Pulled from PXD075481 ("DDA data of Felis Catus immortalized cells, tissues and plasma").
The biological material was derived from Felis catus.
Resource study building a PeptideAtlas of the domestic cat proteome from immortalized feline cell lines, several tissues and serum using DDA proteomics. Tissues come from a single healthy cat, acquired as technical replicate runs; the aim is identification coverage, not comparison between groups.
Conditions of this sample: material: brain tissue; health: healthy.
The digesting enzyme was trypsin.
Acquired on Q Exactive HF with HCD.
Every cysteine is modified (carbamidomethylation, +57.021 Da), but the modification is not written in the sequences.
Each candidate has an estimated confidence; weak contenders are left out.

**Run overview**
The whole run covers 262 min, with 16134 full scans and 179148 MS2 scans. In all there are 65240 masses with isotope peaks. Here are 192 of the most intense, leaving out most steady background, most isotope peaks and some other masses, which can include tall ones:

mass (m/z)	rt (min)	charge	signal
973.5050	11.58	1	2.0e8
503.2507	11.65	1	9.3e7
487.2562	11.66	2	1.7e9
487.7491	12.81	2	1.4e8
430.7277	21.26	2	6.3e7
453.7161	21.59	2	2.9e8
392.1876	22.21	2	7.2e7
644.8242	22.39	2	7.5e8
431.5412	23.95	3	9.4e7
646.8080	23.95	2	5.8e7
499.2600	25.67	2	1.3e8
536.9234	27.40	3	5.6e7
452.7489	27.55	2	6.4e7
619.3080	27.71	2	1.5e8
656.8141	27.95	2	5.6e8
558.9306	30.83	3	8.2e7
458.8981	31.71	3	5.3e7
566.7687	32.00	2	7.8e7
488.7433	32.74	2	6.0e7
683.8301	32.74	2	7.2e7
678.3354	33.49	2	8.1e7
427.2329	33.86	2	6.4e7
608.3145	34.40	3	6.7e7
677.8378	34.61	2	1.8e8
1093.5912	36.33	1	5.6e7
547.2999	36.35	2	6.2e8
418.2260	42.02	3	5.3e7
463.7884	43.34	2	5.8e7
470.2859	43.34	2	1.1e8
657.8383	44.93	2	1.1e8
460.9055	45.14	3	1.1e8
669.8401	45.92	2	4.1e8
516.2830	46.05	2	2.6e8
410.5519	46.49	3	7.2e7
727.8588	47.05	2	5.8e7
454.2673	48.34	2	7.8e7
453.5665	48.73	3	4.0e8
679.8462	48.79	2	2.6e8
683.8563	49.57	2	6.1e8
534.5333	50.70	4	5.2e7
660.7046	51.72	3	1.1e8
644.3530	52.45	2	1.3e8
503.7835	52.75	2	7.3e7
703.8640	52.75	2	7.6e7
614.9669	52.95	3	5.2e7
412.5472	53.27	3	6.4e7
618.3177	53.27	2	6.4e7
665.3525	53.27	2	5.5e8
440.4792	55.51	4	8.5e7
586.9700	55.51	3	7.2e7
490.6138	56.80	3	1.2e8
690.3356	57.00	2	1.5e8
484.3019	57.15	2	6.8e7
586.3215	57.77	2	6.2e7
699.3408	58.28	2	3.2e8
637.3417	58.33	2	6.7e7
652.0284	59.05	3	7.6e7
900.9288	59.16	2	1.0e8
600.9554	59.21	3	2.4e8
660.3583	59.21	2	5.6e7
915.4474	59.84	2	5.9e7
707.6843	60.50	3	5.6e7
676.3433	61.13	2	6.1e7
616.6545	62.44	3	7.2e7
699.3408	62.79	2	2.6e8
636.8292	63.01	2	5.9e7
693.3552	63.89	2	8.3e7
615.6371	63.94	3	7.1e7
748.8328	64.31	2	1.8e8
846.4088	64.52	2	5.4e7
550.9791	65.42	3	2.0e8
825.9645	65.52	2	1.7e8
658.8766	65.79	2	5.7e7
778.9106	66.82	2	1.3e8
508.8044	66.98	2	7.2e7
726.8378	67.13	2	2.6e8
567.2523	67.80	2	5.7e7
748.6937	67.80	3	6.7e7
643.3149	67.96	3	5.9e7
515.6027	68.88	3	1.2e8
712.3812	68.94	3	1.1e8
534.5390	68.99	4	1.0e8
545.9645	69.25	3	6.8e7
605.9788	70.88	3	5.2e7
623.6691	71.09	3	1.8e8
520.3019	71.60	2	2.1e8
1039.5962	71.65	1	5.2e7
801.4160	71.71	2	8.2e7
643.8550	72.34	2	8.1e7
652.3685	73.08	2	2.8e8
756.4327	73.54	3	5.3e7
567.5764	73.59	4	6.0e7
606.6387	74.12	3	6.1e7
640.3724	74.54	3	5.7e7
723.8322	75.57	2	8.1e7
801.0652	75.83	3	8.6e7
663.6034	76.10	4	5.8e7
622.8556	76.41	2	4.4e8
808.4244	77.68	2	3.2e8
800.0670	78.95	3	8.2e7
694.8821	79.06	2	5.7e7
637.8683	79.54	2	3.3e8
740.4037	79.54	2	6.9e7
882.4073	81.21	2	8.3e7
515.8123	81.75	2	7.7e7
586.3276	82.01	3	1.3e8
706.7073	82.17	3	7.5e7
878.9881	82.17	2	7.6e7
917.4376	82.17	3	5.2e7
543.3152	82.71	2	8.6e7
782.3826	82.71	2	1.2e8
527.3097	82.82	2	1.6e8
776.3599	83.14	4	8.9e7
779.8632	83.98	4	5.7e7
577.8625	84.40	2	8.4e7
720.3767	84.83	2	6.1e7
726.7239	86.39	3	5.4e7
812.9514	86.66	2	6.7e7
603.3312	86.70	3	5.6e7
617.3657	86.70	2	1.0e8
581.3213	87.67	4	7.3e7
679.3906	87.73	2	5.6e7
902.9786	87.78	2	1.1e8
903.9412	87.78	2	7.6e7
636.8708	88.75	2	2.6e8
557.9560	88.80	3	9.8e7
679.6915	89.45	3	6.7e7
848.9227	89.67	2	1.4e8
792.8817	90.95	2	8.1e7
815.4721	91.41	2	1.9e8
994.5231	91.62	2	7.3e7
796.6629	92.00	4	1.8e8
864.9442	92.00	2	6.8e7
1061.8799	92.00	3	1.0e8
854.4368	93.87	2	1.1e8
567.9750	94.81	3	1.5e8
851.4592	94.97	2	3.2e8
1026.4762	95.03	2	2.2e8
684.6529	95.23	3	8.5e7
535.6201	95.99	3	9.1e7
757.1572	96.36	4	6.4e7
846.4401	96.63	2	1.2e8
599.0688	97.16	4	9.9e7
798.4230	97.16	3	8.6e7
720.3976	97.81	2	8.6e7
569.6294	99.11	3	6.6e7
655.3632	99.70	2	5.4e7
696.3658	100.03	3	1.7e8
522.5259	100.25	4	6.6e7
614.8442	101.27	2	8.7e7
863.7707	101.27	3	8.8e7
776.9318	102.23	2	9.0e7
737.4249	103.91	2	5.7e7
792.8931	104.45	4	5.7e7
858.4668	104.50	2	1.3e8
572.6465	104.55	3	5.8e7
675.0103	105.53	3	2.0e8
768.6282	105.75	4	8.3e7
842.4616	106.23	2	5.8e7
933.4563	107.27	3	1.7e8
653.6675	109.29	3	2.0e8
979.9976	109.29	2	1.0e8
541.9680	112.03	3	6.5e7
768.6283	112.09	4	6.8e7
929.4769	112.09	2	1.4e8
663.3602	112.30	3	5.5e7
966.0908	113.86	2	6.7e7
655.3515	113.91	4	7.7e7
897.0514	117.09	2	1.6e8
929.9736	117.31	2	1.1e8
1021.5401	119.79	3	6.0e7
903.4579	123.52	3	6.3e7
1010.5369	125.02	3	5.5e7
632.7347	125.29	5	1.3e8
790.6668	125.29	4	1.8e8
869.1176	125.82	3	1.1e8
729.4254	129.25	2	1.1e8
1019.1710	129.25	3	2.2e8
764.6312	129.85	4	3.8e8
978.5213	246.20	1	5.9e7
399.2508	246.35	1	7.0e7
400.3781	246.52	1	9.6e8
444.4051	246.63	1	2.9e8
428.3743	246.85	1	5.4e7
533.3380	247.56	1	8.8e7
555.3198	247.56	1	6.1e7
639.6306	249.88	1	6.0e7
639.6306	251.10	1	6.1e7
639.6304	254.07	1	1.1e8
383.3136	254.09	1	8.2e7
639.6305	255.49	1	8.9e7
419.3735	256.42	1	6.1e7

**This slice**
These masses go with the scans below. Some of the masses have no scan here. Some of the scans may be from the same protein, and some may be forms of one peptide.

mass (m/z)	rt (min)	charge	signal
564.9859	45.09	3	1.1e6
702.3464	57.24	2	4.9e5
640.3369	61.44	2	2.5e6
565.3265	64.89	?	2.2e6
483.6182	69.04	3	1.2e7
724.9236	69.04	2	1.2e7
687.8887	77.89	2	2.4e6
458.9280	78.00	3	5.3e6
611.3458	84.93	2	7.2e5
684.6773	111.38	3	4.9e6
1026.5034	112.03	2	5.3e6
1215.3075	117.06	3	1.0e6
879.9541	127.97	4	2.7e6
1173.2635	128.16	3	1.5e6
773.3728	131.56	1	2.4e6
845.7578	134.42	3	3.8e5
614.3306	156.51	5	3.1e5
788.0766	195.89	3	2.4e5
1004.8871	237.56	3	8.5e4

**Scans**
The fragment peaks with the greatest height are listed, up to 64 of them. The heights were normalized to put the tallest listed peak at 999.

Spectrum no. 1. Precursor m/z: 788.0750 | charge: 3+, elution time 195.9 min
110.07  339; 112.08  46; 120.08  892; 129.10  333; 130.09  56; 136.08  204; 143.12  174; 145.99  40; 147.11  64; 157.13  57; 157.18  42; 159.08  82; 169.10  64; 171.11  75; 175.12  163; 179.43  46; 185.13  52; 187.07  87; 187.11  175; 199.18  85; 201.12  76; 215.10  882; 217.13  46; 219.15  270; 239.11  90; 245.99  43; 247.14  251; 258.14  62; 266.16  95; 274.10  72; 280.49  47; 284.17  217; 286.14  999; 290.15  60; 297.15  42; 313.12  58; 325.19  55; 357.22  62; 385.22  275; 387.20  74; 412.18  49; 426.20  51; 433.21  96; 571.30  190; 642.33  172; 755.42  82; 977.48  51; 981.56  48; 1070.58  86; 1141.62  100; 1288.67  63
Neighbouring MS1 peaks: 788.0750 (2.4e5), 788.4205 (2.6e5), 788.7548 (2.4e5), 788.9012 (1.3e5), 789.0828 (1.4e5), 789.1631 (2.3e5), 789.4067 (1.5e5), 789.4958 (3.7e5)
Fragment assignments: 147.11 (y1 +K); 284.17 (y2 +H); 571.30 (y4 +WT); 642.33 (y5 +A); 755.42 (y6 +L); 1070.58 (y9 +AML); 1141.62 (y10 +A); 1288.67 (y11 +F); 215.10 (b2 +VD); 286.14 (b3 +A); 129.10 (y1-H2O); 130.09 (y1-NH3); 266.16 (y2-H2O); 187.11 (a2); 258.14 (a3); 143.12 (AV-CO internal); 157.13 (LA-CO internal); 159.08 (GT internal); 171.11 (AV internal); 185.13 (LA internal); 187.07 (DA internal); 219.15 (VF-CO internal); 239.11 (TH internal); 247.14 (VF internal); 274.10 (TGD internal); 290.15 (FAA internal); 433.21 (DAVF internal); 110.07 (imm(H)); 120.08 (imm(F))
Matches:
#1 VDAVFVGTGDLFAAMLLAWTHK (confidence 99%)
From: Pyridoxal kinase (PDXK, A0ABI7XNQ4)

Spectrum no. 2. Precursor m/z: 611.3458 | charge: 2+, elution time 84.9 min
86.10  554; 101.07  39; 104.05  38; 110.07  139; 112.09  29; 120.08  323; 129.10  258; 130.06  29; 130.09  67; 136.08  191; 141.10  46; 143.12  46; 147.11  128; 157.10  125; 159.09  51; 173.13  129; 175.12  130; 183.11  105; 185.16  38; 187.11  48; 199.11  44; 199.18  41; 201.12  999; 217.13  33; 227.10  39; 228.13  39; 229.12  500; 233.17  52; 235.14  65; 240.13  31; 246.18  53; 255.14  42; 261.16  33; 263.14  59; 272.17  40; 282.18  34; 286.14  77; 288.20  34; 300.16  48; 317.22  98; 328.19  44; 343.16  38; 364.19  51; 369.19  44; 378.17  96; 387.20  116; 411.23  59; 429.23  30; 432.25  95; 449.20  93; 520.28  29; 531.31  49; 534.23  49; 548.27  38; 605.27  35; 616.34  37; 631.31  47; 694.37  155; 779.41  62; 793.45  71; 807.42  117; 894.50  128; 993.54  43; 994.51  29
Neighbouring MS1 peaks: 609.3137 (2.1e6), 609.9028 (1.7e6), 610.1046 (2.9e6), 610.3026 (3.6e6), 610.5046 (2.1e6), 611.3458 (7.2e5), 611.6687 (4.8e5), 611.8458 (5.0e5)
Fragment assignments: 147.11 (y1 +K); 246.18 (y2 +V); 317.22 (y3 +A); 432.25 (y4 +D); 531.31 (y5 +V); 694.37 (y6 +Y); 793.45 (y7 +V); 894.50 (y8 +T); 229.12 (b2 +DL); 328.19 (b3 +V); 429.23 (b4 +T); 129.10 (y1-H2O); 130.09 (y1-NH3); 411.23 (b4-H2O); 201.12 (a2); 235.14 (VY-CO internal); 263.14 (VY internal); 286.14 (VDA internal); 364.19 (TVY internal); 378.17 (YVD internal); 449.20 (YVDA internal); 86.10 (imm(L/I)); 136.08 (imm(Y))
Matches:
#1 DLVTVYVDAVK (confidence 99%)
From: Apolipoprotein A-I (APOA1, A0ABI7YH13)

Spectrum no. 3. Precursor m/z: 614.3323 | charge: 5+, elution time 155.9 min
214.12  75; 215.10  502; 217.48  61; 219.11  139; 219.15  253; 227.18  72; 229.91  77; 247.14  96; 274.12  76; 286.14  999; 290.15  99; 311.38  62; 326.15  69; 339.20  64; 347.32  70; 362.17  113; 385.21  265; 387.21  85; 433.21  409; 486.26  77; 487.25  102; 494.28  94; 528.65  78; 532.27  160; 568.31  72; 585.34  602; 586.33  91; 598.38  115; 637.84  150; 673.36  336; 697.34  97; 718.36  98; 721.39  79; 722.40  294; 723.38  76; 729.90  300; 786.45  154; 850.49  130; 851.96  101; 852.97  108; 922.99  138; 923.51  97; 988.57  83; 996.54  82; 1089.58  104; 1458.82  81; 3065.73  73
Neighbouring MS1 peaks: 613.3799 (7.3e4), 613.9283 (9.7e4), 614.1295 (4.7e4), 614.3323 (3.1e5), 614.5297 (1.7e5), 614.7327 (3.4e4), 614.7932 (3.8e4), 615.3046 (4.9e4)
Fragment assignments: 585.34 (y5); 722.40 (y6 +H); 850.49 (y7 +K); 494.28 (y8²⁺ +H); 637.84 (y10²⁺ +WT); 673.36 (y11²⁺ +A); 1458.82 (y12 +L); 729.90 (y12²⁺); 786.45 (y13²⁺ +L); 851.96 (y14²⁺ +M); 568.31 (y14³⁺); 922.99 (y16²⁺ +AA); 996.54 (y17²⁺ +F); 215.10 (b2 +VD); 286.14 (b3 +A); 385.21 (b4 +V); 532.27 (b5 +F); 721.39 (y12-NH3²⁺); 219.11 (FA internal); 219.15 (VF-CO internal); 247.14 (VF internal); 290.15 (FAA internal); 326.15 (PNN internal); 387.21 (AAML internal); 433.21 (DAVF internal)
Matches:
#1 VDAVFVGTGDLFAAMLLAWTHKHPNNLK at M+2 (confidence 99%)
From: Pyridoxal kinase (PDXK, A0ABI7XNQ4)

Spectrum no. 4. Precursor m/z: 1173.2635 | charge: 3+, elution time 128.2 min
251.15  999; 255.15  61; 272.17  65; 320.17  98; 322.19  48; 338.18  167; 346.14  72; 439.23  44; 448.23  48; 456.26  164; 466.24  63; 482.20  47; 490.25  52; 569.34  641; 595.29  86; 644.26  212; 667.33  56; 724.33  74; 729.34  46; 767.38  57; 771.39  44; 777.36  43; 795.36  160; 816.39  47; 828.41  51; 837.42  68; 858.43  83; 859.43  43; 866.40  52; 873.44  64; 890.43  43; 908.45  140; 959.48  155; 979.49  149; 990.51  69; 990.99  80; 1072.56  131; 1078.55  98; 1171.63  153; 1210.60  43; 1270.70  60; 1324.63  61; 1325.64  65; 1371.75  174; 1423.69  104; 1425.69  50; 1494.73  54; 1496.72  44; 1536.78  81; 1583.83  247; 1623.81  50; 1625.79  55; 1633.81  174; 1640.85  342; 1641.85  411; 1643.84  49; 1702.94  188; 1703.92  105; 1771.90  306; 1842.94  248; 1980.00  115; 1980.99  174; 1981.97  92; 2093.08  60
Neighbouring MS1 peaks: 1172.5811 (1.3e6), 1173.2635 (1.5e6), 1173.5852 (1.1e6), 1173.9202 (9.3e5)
Fragment assignments: 272.17 (y2 +PR); 456.26 (y4 +PS); 569.34 (y5 +L); 771.39 (y7 +SD); 858.43 (y8 +S); 959.48 (y9 +T); 1072.56 (y10 +I); 1171.63 (y11 +V); 1270.70 (y12 +V); 1371.75 (y13 +T); 1583.83 (y15 +PD); 1640.85 (y16 +G); 1771.90 (y17 +M); 1842.94 (y18 +A); 1980.00 (y19 +H); 2093.08 (y20 +L); 251.15 (b2 +IH); 338.18 (b3 +S); 466.24 (b4 +Q); 595.29 (b5 +E); 724.33 (b6 +E); 795.36 (b7 +A); 908.45 (b8 +L); 979.49 (b9 +A); 490.25 (b9²⁺); 1078.55 (b10 +V); 1324.63 (b12 +MD); 1423.69 (b13 +V); 1536.78 (b14 +L); 837.42 (b15²⁺ +H); 255.15 (y2-NH3); 439.23 (y4-NH3); 1623.81 (y16-NH3); 1210.60 (y23-H2O²⁺); 320.17 (b3-H2O); 448.23 (b4-H2O); 777.36 (b7-H2O); 890.43 (b8-H2O); 828.41 (b15-H2O²⁺); 322.19 (LHA internal); 346.14 (VMD internal); 482.20 (HSQE internal); 1325.64 (b12 iso1); 1641.85 (y16 iso1); 1980.99 (y19 iso1)
Matches:
#1 IHSQEEALAVMDVLHAMGPDTVVITSSDLPSPR at M+2 (confidence 99%)
From: Pyridoxal kinase (PDXK, A0ABI7XNQ4)

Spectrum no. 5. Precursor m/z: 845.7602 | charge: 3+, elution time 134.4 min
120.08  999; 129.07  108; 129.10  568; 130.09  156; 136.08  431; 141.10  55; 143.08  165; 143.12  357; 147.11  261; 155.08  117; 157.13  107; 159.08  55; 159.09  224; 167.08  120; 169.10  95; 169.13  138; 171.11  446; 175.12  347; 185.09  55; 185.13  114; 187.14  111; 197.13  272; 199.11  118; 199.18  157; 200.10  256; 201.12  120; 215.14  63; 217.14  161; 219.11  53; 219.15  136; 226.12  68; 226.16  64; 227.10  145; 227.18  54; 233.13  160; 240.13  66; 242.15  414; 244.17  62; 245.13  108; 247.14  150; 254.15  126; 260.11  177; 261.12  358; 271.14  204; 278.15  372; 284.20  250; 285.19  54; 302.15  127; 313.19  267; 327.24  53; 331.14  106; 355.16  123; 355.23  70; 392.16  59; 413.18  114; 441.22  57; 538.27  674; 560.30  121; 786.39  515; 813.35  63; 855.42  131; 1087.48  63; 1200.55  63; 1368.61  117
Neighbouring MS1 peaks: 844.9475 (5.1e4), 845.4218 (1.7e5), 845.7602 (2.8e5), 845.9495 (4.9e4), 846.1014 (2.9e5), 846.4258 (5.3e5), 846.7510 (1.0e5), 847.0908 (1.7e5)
Fragment assignments: 147.11 (y1 +K); 278.15 (y2 +M); 441.22 (y3 +Y); 538.27 (y4 +P); 1368.61 (y11); 171.11 (b2 +IG); 284.20 (b3 +I); 355.23 (b4 +A); 129.10 (y1-H2O); 130.09 (y1-NH3); 143.12 (a2); 327.24 (a4); 242.15 (GIA internal); 271.14 (AAQ internal); 302.15 (MLG internal); 313.19 (LAQ internal); 392.16 (PYM internal); 120.08 (imm(F)); 136.08 (imm(Y))
Matches:
#1 IGIAAQMLGLAQGCFDHTIPYMK (confidence 90%)
From: Short/branched chain specific acyl-CoA dehydrogenase, mitochondrial (ACADSB, A0ABI7X857)

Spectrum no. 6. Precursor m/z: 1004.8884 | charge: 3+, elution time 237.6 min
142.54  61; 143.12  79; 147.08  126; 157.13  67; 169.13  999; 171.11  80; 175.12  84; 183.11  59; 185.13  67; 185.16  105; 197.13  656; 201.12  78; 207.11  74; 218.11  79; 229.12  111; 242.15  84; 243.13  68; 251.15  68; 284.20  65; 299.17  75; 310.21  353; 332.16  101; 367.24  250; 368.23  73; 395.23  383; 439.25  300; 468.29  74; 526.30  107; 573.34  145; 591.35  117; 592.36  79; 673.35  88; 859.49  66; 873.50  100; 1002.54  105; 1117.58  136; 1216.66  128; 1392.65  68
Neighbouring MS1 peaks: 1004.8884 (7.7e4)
Fragment assignments: 147.08 (y1 +Q); 218.11 (y2 +A); 332.16 (y3 +N); 573.34 (y5 +KL); 1002.54 (y9); 1117.58 (y10 +D); 1216.66 (y11 +V); 299.17 (b3 +QGL); 395.23 (b4-NH3); 591.35 (b6-NH3); 284.20 (GLL internal); 310.21 (LPV internal); 439.25 (PVLE internal)
Matches:
#1 QGLLPVLESFKVGLMAIVDEATKKLNAQ (confidence 90%)
From: Apolipoprotein A-I (APOA1, A0ABI7YH13)

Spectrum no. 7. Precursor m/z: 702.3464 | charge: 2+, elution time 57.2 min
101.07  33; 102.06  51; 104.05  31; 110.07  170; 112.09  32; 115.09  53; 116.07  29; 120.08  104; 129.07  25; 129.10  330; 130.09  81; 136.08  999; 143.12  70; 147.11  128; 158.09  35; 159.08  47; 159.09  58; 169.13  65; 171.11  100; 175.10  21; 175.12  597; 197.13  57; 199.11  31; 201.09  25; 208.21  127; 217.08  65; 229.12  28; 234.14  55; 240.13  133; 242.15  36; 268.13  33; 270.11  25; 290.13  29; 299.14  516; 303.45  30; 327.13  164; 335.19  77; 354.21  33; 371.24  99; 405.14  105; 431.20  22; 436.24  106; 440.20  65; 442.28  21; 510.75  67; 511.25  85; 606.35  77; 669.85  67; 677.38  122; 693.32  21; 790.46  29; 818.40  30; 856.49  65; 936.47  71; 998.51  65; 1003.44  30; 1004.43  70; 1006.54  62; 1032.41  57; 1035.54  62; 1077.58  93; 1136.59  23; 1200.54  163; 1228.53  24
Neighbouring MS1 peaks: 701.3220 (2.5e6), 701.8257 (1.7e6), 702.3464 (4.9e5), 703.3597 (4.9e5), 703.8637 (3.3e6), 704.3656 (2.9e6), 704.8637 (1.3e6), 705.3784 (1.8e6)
Fragment assignments: 147.11 (y1 +K); 234.14 (y2 +S); 335.19 (y3 +T); 436.24 (y4 +T); 606.35 (y6 +GL); 677.38 (y7 +A); 790.46 (y8 +I); 1006.54 (y10 +SE); 1077.58 (y11 +A); 327.13 (b2 +YY); 129.10 (y1-H2O); 130.09 (y1-NH3); 299.14 (a2); 101.07 (AG-CO internal); 129.07 (AG internal); 143.12 (GL-CO internal); 159.08 (AS internal); 171.11 (GL internal); 217.08 (SE internal); 242.15 (IAG internal); 290.13 (TTS internal); 102.06 (imm(E)); 136.08 (imm(Y))
Matches:
#1 YYASEIAGLTTSK (confidence 99%)
From: Short/branched chain specific acyl-CoA dehydrogenase, mitochondrial (ACADSB, A0ABI7X857)

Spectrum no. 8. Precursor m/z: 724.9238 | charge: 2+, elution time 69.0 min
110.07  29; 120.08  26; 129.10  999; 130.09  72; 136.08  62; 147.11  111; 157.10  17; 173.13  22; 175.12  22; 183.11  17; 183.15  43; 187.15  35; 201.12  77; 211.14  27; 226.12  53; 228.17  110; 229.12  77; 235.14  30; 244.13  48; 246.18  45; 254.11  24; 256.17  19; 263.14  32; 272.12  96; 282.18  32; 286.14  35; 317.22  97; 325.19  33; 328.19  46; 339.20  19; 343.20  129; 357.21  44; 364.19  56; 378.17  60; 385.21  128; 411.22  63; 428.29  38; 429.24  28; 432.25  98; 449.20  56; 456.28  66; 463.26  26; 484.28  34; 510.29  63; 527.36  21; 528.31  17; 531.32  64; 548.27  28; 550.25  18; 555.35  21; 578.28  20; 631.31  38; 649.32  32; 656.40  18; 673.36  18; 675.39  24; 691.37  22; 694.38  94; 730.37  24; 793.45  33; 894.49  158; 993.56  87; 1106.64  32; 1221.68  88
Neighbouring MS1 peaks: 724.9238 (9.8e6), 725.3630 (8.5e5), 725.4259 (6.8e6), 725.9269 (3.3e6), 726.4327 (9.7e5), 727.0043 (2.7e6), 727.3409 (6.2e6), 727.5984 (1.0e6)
Compared with scan 2, the neutral mass is about 227.16 Da heavier. The peaks in common include that scan's y1, y2, y3, y4, y5, y6, y7 and y8. Moved by the same mass: that scan's b2 to 456.28 (b4 here), b3 to 555.35 (b5 here), b4 to 656.40 (b6 here).
Fragment assignments: 147.11 (y1 +K); 246.18 (y2 +V); 317.22 (y3 +A); 432.25 (y4 +D); 531.32 (y5 +V); 694.38 (y6 +Y); 793.45 (y7 +V); 894.49 (y8 +T); 993.56 (y9 +V); 1106.64 (y10 +L); 1221.68 (y11 +D); 675.39 (y12²⁺ +K); 228.17 (b2 +VK); 343.20 (b3 +D); 456.28 (b4 +L); 555.35 (b5 +V); 656.40 (b6 +T); 129.10 (y1-H2O); 130.09 (y1-NH3); 211.14 (b2-NH3); 325.19 (b3-H2O); 428.29 (a4); 527.36 (a5); 286.14 (VDA internal); 328.19 (DLV internal); 357.21 (KDL internal); 364.19 (TVY internal); 378.17 (YVD internal); 385.21 (VDAV internal); 429.24 (DLVT internal); 449.20 (YVDA internal); 463.26 (VTVY internal); 136.08 (imm(Y))
Matches:
#1 VKDLVTVYVDAVK (confidence 99%)
From: Apolipoprotein A-I (APOA1, A0ABI7YH13)

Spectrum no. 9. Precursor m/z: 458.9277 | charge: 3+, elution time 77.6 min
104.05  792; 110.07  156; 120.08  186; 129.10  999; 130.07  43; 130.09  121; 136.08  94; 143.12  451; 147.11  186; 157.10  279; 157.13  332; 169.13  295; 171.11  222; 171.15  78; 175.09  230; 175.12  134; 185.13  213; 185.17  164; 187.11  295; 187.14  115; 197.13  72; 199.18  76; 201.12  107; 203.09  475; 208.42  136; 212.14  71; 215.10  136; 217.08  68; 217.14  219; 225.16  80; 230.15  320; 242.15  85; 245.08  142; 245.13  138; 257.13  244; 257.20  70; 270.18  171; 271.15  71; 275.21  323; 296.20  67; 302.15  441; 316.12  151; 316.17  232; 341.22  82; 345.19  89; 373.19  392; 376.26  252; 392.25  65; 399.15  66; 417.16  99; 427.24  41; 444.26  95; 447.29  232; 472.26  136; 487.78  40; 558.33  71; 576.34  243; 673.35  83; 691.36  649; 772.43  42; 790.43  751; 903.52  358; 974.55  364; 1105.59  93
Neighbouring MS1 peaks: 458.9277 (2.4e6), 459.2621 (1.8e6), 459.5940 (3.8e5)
Fragment assignments: 147.11 (y1 +K); 275.21 (y2 +K); 376.26 (y3 +T); 447.29 (y4 +A); 576.34 (y5 +E); 691.36 (y6 +D); 790.43 (y7 +V); 903.52 (y8 +I); 974.55 (y9 +A); 487.78 (y9²⁺); 1105.59 (y10 +M); 157.10 (b2 +VG); 270.18 (b3 +L); 472.26 (b5 +MA); 130.09 (y1-NH3); 257.20 (y2-H2O); 558.33 (y5-H2O); 673.35 (y6-H2O); 772.43 (y7-H2O); 129.10 (a2); 444.26 (a5); 143.12 (GL-CO internal); 157.13 (AI-CO internal); 171.11 (GL internal); 175.09 (MA-CO internal); 185.13 (AI internal); 187.11 (VD-CO internal); 203.09 (MA internal); 212.14 (TK-H2O internal); 215.10 (VD internal); 217.08 (DE-CO internal); 217.14 (LM-CO internal); 230.15 (TK internal); 245.08 (DE internal); 245.13 (LM internal); 302.15 (GLM internal); 316.12 (DEA internal); 316.17 (LMA internal); 373.19 (GLMA internal); 417.16 (DEAT internal); 104.05 (imm(M))
Matches:
#1 VGLMAIVDEATKK (confidence 99%)
From: Apolipoprotein A-I (APOA1, A0ABI7YH13)

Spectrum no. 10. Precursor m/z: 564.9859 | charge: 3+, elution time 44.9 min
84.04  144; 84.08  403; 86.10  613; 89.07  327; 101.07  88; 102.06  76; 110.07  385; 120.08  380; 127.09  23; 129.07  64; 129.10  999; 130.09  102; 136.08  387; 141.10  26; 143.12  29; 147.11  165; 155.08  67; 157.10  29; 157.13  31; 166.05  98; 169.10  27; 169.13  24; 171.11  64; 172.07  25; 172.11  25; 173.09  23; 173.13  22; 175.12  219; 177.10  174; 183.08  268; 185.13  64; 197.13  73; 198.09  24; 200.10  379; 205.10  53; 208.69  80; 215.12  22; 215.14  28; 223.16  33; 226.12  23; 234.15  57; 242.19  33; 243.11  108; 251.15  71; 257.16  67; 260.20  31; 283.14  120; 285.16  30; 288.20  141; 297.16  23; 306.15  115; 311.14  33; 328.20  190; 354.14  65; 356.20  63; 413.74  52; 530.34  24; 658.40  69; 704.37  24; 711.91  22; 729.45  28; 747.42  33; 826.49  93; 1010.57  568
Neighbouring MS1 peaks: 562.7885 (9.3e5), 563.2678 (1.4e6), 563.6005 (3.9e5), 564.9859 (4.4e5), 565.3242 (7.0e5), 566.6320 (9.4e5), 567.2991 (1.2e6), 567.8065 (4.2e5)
Fragment assignments: 175.12 (y1 +R); 288.20 (y2 +L); 413.74 (y7²⁺); 1010.57 (y9 +PS); 711.91 (y14²⁺); 747.42 (y15²⁺ +A); 200.10 (b2 +AQ); 183.08 (b2-NH3); 311.14 (b4-NH3); 172.11 (a2); 172.07 (GGG internal); 243.11 (AGGG internal); 285.16 (GGGL internal); 297.16 (PAQ internal); 84.04 (imm(E-H2O)); 84.08 (imm(K-NH3)); 86.10 (imm(L/I)); 101.07 (imm(Q)); 102.06 (imm(E))
Matches:
#1 AQAGGGLKPSPAQLELR (confidence 90%)
From: Pyridoxal kinase (PDXK, A0ABI7XNQ4)

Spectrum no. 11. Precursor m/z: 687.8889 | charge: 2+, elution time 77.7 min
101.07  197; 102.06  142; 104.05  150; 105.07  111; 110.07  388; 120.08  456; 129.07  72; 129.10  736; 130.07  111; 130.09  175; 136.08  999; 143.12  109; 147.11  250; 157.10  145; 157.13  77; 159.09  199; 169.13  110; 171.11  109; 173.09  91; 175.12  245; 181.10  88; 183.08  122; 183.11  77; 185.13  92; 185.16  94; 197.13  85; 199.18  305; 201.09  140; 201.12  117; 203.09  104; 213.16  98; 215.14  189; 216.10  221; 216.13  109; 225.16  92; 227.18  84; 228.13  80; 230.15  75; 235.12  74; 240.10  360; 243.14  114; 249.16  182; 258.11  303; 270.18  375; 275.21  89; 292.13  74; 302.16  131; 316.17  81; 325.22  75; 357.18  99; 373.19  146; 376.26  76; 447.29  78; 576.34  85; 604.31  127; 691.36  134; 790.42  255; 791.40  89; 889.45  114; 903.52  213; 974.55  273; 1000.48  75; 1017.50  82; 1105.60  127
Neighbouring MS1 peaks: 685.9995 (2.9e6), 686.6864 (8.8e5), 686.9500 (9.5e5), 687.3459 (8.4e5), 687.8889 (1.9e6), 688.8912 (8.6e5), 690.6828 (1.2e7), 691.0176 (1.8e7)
Same neutral mass as scan 9, at another charge and at about the same time. Recurring here: scan 9's y2, y3, y4, y5, y6, y8, y9 and y10.
Fragment assignments: 147.11 (y1 +K); 275.21 (y2 +K); 376.26 (y3 +T); 447.29 (y4 +A); 576.34 (y5 +E); 691.36 (y6 +D); 903.52 (y8 +IV); 974.55 (y9 +A); 1105.60 (y10 +M); 157.10 (b2 +VG); 270.18 (b3 +L); 130.09 (y1-NH3); 129.10 (a2); 302.16 (GLM internal); 316.17 (LMA internal); 373.19 (GLMA internal); 102.06 (imm(E)); 104.05 (imm(M))
Matches:
#1 VGLMAIVDEATKK (confidence 99%)
From: Apolipoprotein A-I (APOA1, A0ABI7YH13)

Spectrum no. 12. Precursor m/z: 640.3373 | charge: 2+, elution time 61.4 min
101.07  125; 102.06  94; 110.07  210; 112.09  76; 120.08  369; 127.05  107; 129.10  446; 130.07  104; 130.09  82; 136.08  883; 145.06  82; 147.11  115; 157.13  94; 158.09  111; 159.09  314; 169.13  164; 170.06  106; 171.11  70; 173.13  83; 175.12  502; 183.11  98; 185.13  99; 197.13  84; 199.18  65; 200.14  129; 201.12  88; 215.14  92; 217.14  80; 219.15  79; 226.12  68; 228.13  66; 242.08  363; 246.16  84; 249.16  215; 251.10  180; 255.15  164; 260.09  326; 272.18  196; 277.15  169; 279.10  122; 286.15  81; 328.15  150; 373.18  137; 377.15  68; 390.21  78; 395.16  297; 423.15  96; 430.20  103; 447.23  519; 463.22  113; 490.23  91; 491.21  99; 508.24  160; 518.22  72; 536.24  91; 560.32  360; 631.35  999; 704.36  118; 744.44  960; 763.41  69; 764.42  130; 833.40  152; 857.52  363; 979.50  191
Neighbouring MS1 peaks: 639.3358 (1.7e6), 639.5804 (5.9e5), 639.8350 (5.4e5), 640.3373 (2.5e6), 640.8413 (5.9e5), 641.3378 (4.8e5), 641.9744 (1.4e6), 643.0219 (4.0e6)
Fragment assignments: 175.12 (y1 +R); 390.21 (y3 +SQ); 447.23 (y4 +G); 560.32 (y5 +L); 631.35 (y6 +A); 744.44 (y7 +I); 857.52 (y8 +L); 145.06 (b2 +GS); 260.09 (b3 +D); 423.15 (b4 +Y); 536.24 (b5 +L); 158.09 (y1-NH3); 286.15 (y2-NH3); 430.20 (y4-NH3); 127.05 (b2-H2O); 242.08 (b3-H2O); 518.22 (b5-H2O); 395.16 (a4); 508.24 (a5); 157.13 (IA-CO internal); 171.11 (LG internal); 185.13 (IA internal); 249.16 (YL-CO internal); 251.10 (DY-CO internal); 277.15 (YL internal); 279.10 (DY internal); 101.07 (imm(Q)); 112.09 (imm(R-NH3)); 136.08 (imm(Y))
Matches:
#1 GSDYLIALGSQR (confidence 99%)
From: Pyridoxal kinase (PDXK, A0ABI7XNQ4)

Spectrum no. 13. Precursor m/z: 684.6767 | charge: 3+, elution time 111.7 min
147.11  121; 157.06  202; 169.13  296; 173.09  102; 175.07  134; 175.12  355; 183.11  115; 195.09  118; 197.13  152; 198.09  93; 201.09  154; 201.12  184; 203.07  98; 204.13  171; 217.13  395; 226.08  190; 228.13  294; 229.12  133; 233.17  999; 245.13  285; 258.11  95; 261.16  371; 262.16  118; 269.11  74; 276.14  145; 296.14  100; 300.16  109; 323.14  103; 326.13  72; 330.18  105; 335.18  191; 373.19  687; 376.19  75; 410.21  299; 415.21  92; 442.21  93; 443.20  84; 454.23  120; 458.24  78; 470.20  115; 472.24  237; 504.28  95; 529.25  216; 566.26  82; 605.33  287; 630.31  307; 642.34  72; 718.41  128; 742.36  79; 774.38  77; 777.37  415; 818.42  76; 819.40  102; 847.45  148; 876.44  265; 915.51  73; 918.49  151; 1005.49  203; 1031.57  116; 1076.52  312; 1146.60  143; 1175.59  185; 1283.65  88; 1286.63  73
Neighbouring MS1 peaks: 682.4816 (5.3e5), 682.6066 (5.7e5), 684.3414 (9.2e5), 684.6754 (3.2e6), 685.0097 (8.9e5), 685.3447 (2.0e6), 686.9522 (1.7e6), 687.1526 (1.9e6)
Fragment assignments: 175.12 (y1 +R); 504.28 (y4 +TLD); 605.33 (y5 +T); 718.41 (y6 +I); 847.45 (y7 +E); 918.49 (y8 +A); 1031.57 (y9 +L); 1146.60 (y10 +D); 1283.65 (y11 +H); 642.34 (y11²⁺); 203.07 (b2 +SD); 818.42 (y14-H2O²⁺); 175.07 (a2)
Matches:
#1 SDPVQELHDLAEITTLDR (confidence 99%)
From: Endoplasmic reticulum protein 44 (ERP44, A0ABI7X669)

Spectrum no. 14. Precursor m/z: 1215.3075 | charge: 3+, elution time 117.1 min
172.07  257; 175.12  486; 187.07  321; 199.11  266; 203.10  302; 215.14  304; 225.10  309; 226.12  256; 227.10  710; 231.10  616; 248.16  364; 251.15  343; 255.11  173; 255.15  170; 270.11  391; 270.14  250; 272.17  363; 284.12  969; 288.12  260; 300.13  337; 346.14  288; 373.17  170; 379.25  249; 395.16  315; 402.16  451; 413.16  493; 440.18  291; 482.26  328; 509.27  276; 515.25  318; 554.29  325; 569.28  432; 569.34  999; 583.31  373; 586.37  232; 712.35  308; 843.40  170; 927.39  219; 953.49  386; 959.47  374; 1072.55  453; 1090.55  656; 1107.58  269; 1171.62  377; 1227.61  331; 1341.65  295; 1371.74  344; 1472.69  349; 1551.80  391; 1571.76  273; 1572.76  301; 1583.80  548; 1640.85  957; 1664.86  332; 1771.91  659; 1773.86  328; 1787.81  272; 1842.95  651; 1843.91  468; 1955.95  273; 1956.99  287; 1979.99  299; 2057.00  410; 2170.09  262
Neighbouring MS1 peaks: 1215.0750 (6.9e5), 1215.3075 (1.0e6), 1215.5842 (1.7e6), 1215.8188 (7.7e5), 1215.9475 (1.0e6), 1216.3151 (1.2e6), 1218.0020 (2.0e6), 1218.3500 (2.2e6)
Fragment assignments: 175.12 (y1 +R); 272.17 (y2 +P); 569.34 (y5 +LPS); 959.47 (y9); 1072.55 (y10 +I); 1171.62 (y11 +V); 1371.74 (y13 +TV); 1583.80 (y15 +PD); 1640.85 (y16 +G); 1771.91 (y17 +M); 1842.95 (y18 +A); 1979.99 (y19 +H); 379.25 (b3 +KIH); 1107.58 (b10); 554.29 (b10²⁺); 1551.80 (b14); 1664.86 (b15 +L); 255.15 (y2-NH3); 1090.55 (b10-NH3); 270.11 (GPD internal); 346.14 (VMD internal)
Matches:
#1 KIHSQEEALAVMDVLHAMGPDTVVITSSDLPSPR (confidence 90%)
From: Pyridoxal kinase (PDXK, A0ABI7XNQ4)

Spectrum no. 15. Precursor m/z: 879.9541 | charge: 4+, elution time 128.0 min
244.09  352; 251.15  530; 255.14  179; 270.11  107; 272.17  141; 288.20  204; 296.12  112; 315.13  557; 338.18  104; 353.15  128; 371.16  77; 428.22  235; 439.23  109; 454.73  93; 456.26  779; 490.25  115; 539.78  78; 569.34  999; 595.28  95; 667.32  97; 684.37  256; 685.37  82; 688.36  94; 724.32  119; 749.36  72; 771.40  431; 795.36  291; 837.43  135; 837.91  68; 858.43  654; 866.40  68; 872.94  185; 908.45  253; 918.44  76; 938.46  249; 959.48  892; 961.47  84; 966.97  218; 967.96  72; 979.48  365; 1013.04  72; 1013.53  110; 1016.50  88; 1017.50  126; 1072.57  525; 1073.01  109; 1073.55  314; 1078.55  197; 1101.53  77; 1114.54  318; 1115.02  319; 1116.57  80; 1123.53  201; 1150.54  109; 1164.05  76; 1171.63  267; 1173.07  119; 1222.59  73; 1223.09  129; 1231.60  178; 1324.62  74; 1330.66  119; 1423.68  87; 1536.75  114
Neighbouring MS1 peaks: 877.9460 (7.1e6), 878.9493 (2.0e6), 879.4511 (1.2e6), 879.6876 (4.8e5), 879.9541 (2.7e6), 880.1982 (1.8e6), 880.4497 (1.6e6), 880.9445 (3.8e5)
Fragment assignments: 272.17 (y2 +PR); 456.26 (y4 +PS); 569.34 (y5 +L); 684.37 (y6 +D); 771.40 (y7 +S); 858.43 (y8 +S); 959.48 (y9 +T); 1072.57 (y10 +I); 1171.63 (y11 +V); 1017.50 (y29³⁺); 251.15 (b2 +IH); 338.18 (b3 +S); 595.28 (b5 +QE); 724.32 (b6 +E); 795.36 (b7 +A); 908.45 (b8 +L); 454.73 (b8²⁺); 979.48 (b9 +A); 490.25 (b9²⁺); 1078.55 (b10 +V); 539.78 (b10²⁺); 1324.62 (b12 +MD); 1423.68 (b13 +V); 837.43 (b15²⁺ +LH); 872.94 (b16²⁺ +A); 938.46 (b17²⁺ +M); 966.97 (b18²⁺ +G); 1073.01 (b20²⁺ +PD); 1123.53 (b21²⁺ +T); 749.36 (b21³⁺); 1173.07 (b22²⁺ +V); 1222.59 (b23²⁺ +V); 1114.54 (b32³⁺); 255.14 (y2-NH3); 439.23 (y4-NH3); 961.47 (b9-H2O); 1115.02 (b21-NH3²⁺); 1164.05 (b22-H2O²⁺); 270.11 (GPD internal); 371.16 (GPDT internal); 1223.09 (b23²⁺ iso1)
Matches:
#1 IHSQEEALAVMDVLHAMGPDTVVITSSDLPSPR at M+1 (confidence 99%)
From: Pyridoxal kinase (PDXK, A0ABI7XNQ4)

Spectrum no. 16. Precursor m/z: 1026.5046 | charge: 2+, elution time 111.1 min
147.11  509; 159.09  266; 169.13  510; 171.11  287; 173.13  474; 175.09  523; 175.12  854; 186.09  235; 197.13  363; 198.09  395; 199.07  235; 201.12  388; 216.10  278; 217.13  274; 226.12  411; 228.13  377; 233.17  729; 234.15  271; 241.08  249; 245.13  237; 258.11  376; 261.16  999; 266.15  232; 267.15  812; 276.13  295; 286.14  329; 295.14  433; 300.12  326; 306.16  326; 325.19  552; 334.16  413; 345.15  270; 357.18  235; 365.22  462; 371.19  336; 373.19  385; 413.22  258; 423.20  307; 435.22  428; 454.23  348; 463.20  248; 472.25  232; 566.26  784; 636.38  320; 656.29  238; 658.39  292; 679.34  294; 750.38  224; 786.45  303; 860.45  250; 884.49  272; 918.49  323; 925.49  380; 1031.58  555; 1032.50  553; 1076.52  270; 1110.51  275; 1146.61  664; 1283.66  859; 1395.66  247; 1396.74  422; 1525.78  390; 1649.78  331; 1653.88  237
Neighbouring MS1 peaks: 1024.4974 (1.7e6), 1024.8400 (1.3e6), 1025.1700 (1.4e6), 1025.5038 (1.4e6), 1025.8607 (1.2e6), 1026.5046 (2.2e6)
Same neutral mass as scan 13, at another charge. Shared peaks include that scan's y1, y8, y9, y10 and y11.
Fragment assignments: 175.12 (y1 +R); 918.49 (y8); 1031.58 (y9 +L); 1146.61 (y10 +D); 1283.66 (y11 +H); 1396.74 (y12 +L); 1525.78 (y13 +E); 925.49 (y16²⁺ +PVQ); 300.12 (b3 +SDP); 656.29 (b6 +VQE); 325.19 (PVQ internal); 357.18 (VQE internal); 371.19 (QEL internal); 454.23 (PVQE internal)
Matches:
#1 SDPVQELHDLAEITTLDR (confidence 99%)
From: Endoplasmic reticulum protein 44 (ERP44, A0ABI7X669)

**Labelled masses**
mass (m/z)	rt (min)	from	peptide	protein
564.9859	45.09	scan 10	AQAGGGLKPSPAQLELR	PDXK
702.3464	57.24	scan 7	YYASEIAGLTTSK	ACADSB
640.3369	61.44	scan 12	GSDYLIALGSQR	PDXK
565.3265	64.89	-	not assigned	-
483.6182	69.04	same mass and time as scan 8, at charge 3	VKDLVTVYVDAVK	APOA1
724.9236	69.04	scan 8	VKDLVTVYVDAVK	APOA1
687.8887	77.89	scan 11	VGLMAIVDEATKK	APOA1
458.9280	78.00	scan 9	VGLMAIVDEATKK	APOA1
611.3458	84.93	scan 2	DLVTVYVDAVK	APOA1
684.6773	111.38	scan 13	SDPVQELHDLAEITTLDR	ERP44
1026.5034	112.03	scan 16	SDPVQELHDLAEITTLDR	ERP44
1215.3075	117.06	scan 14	KIHSQEEALAVMDVLHAMGPDTVVITSSDLPSPR	PDXK
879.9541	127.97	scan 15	IHSQEEALAVMDVLHAMGPDTVVITSSDLPSPR at M+1	PDXK
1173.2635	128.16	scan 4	IHSQEEALAVMDVLHAMGPDTVVITSSDLPSPR at M+2	PDXK
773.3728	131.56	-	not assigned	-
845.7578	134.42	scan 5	IGIAAQMLGLAQGCFDHTIPYMK	ACADSB
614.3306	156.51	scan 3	VDAVFVGTGDLFAAMLLAWTHKHPNNLK at M+2	PDXK
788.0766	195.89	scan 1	VDAVFVGTGDLFAAMLLAWTHK	PDXK
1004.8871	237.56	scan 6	QGLLPVLESFKVGLMAIVDEATKKLNAQ	APOA1

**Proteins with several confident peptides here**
- Scans 1, 3, 4, 10, 12, 14 and 15: 6 peptides of Pyridoxal kinase (PDXK, A0ABI7XNQ4). These scans cover residues 161-206, 226-253 and 276-292 of its 312 residues.
- Scans 2, 6, 8, 9 and 11: 4 peptides of Apolipoprotein A-I (APOA1, A0ABI7YH13). These scans cover residues 84-96 and 289-316 of its 316 residues.
- Scans 5 and 7: 2 peptides of Short/branched chain specific acyl-CoA dehydrogenase, mitochondrial (ACADSB, A0ABI7X857). These scans cover residues 331-353 and 408-420 of its 468 residues.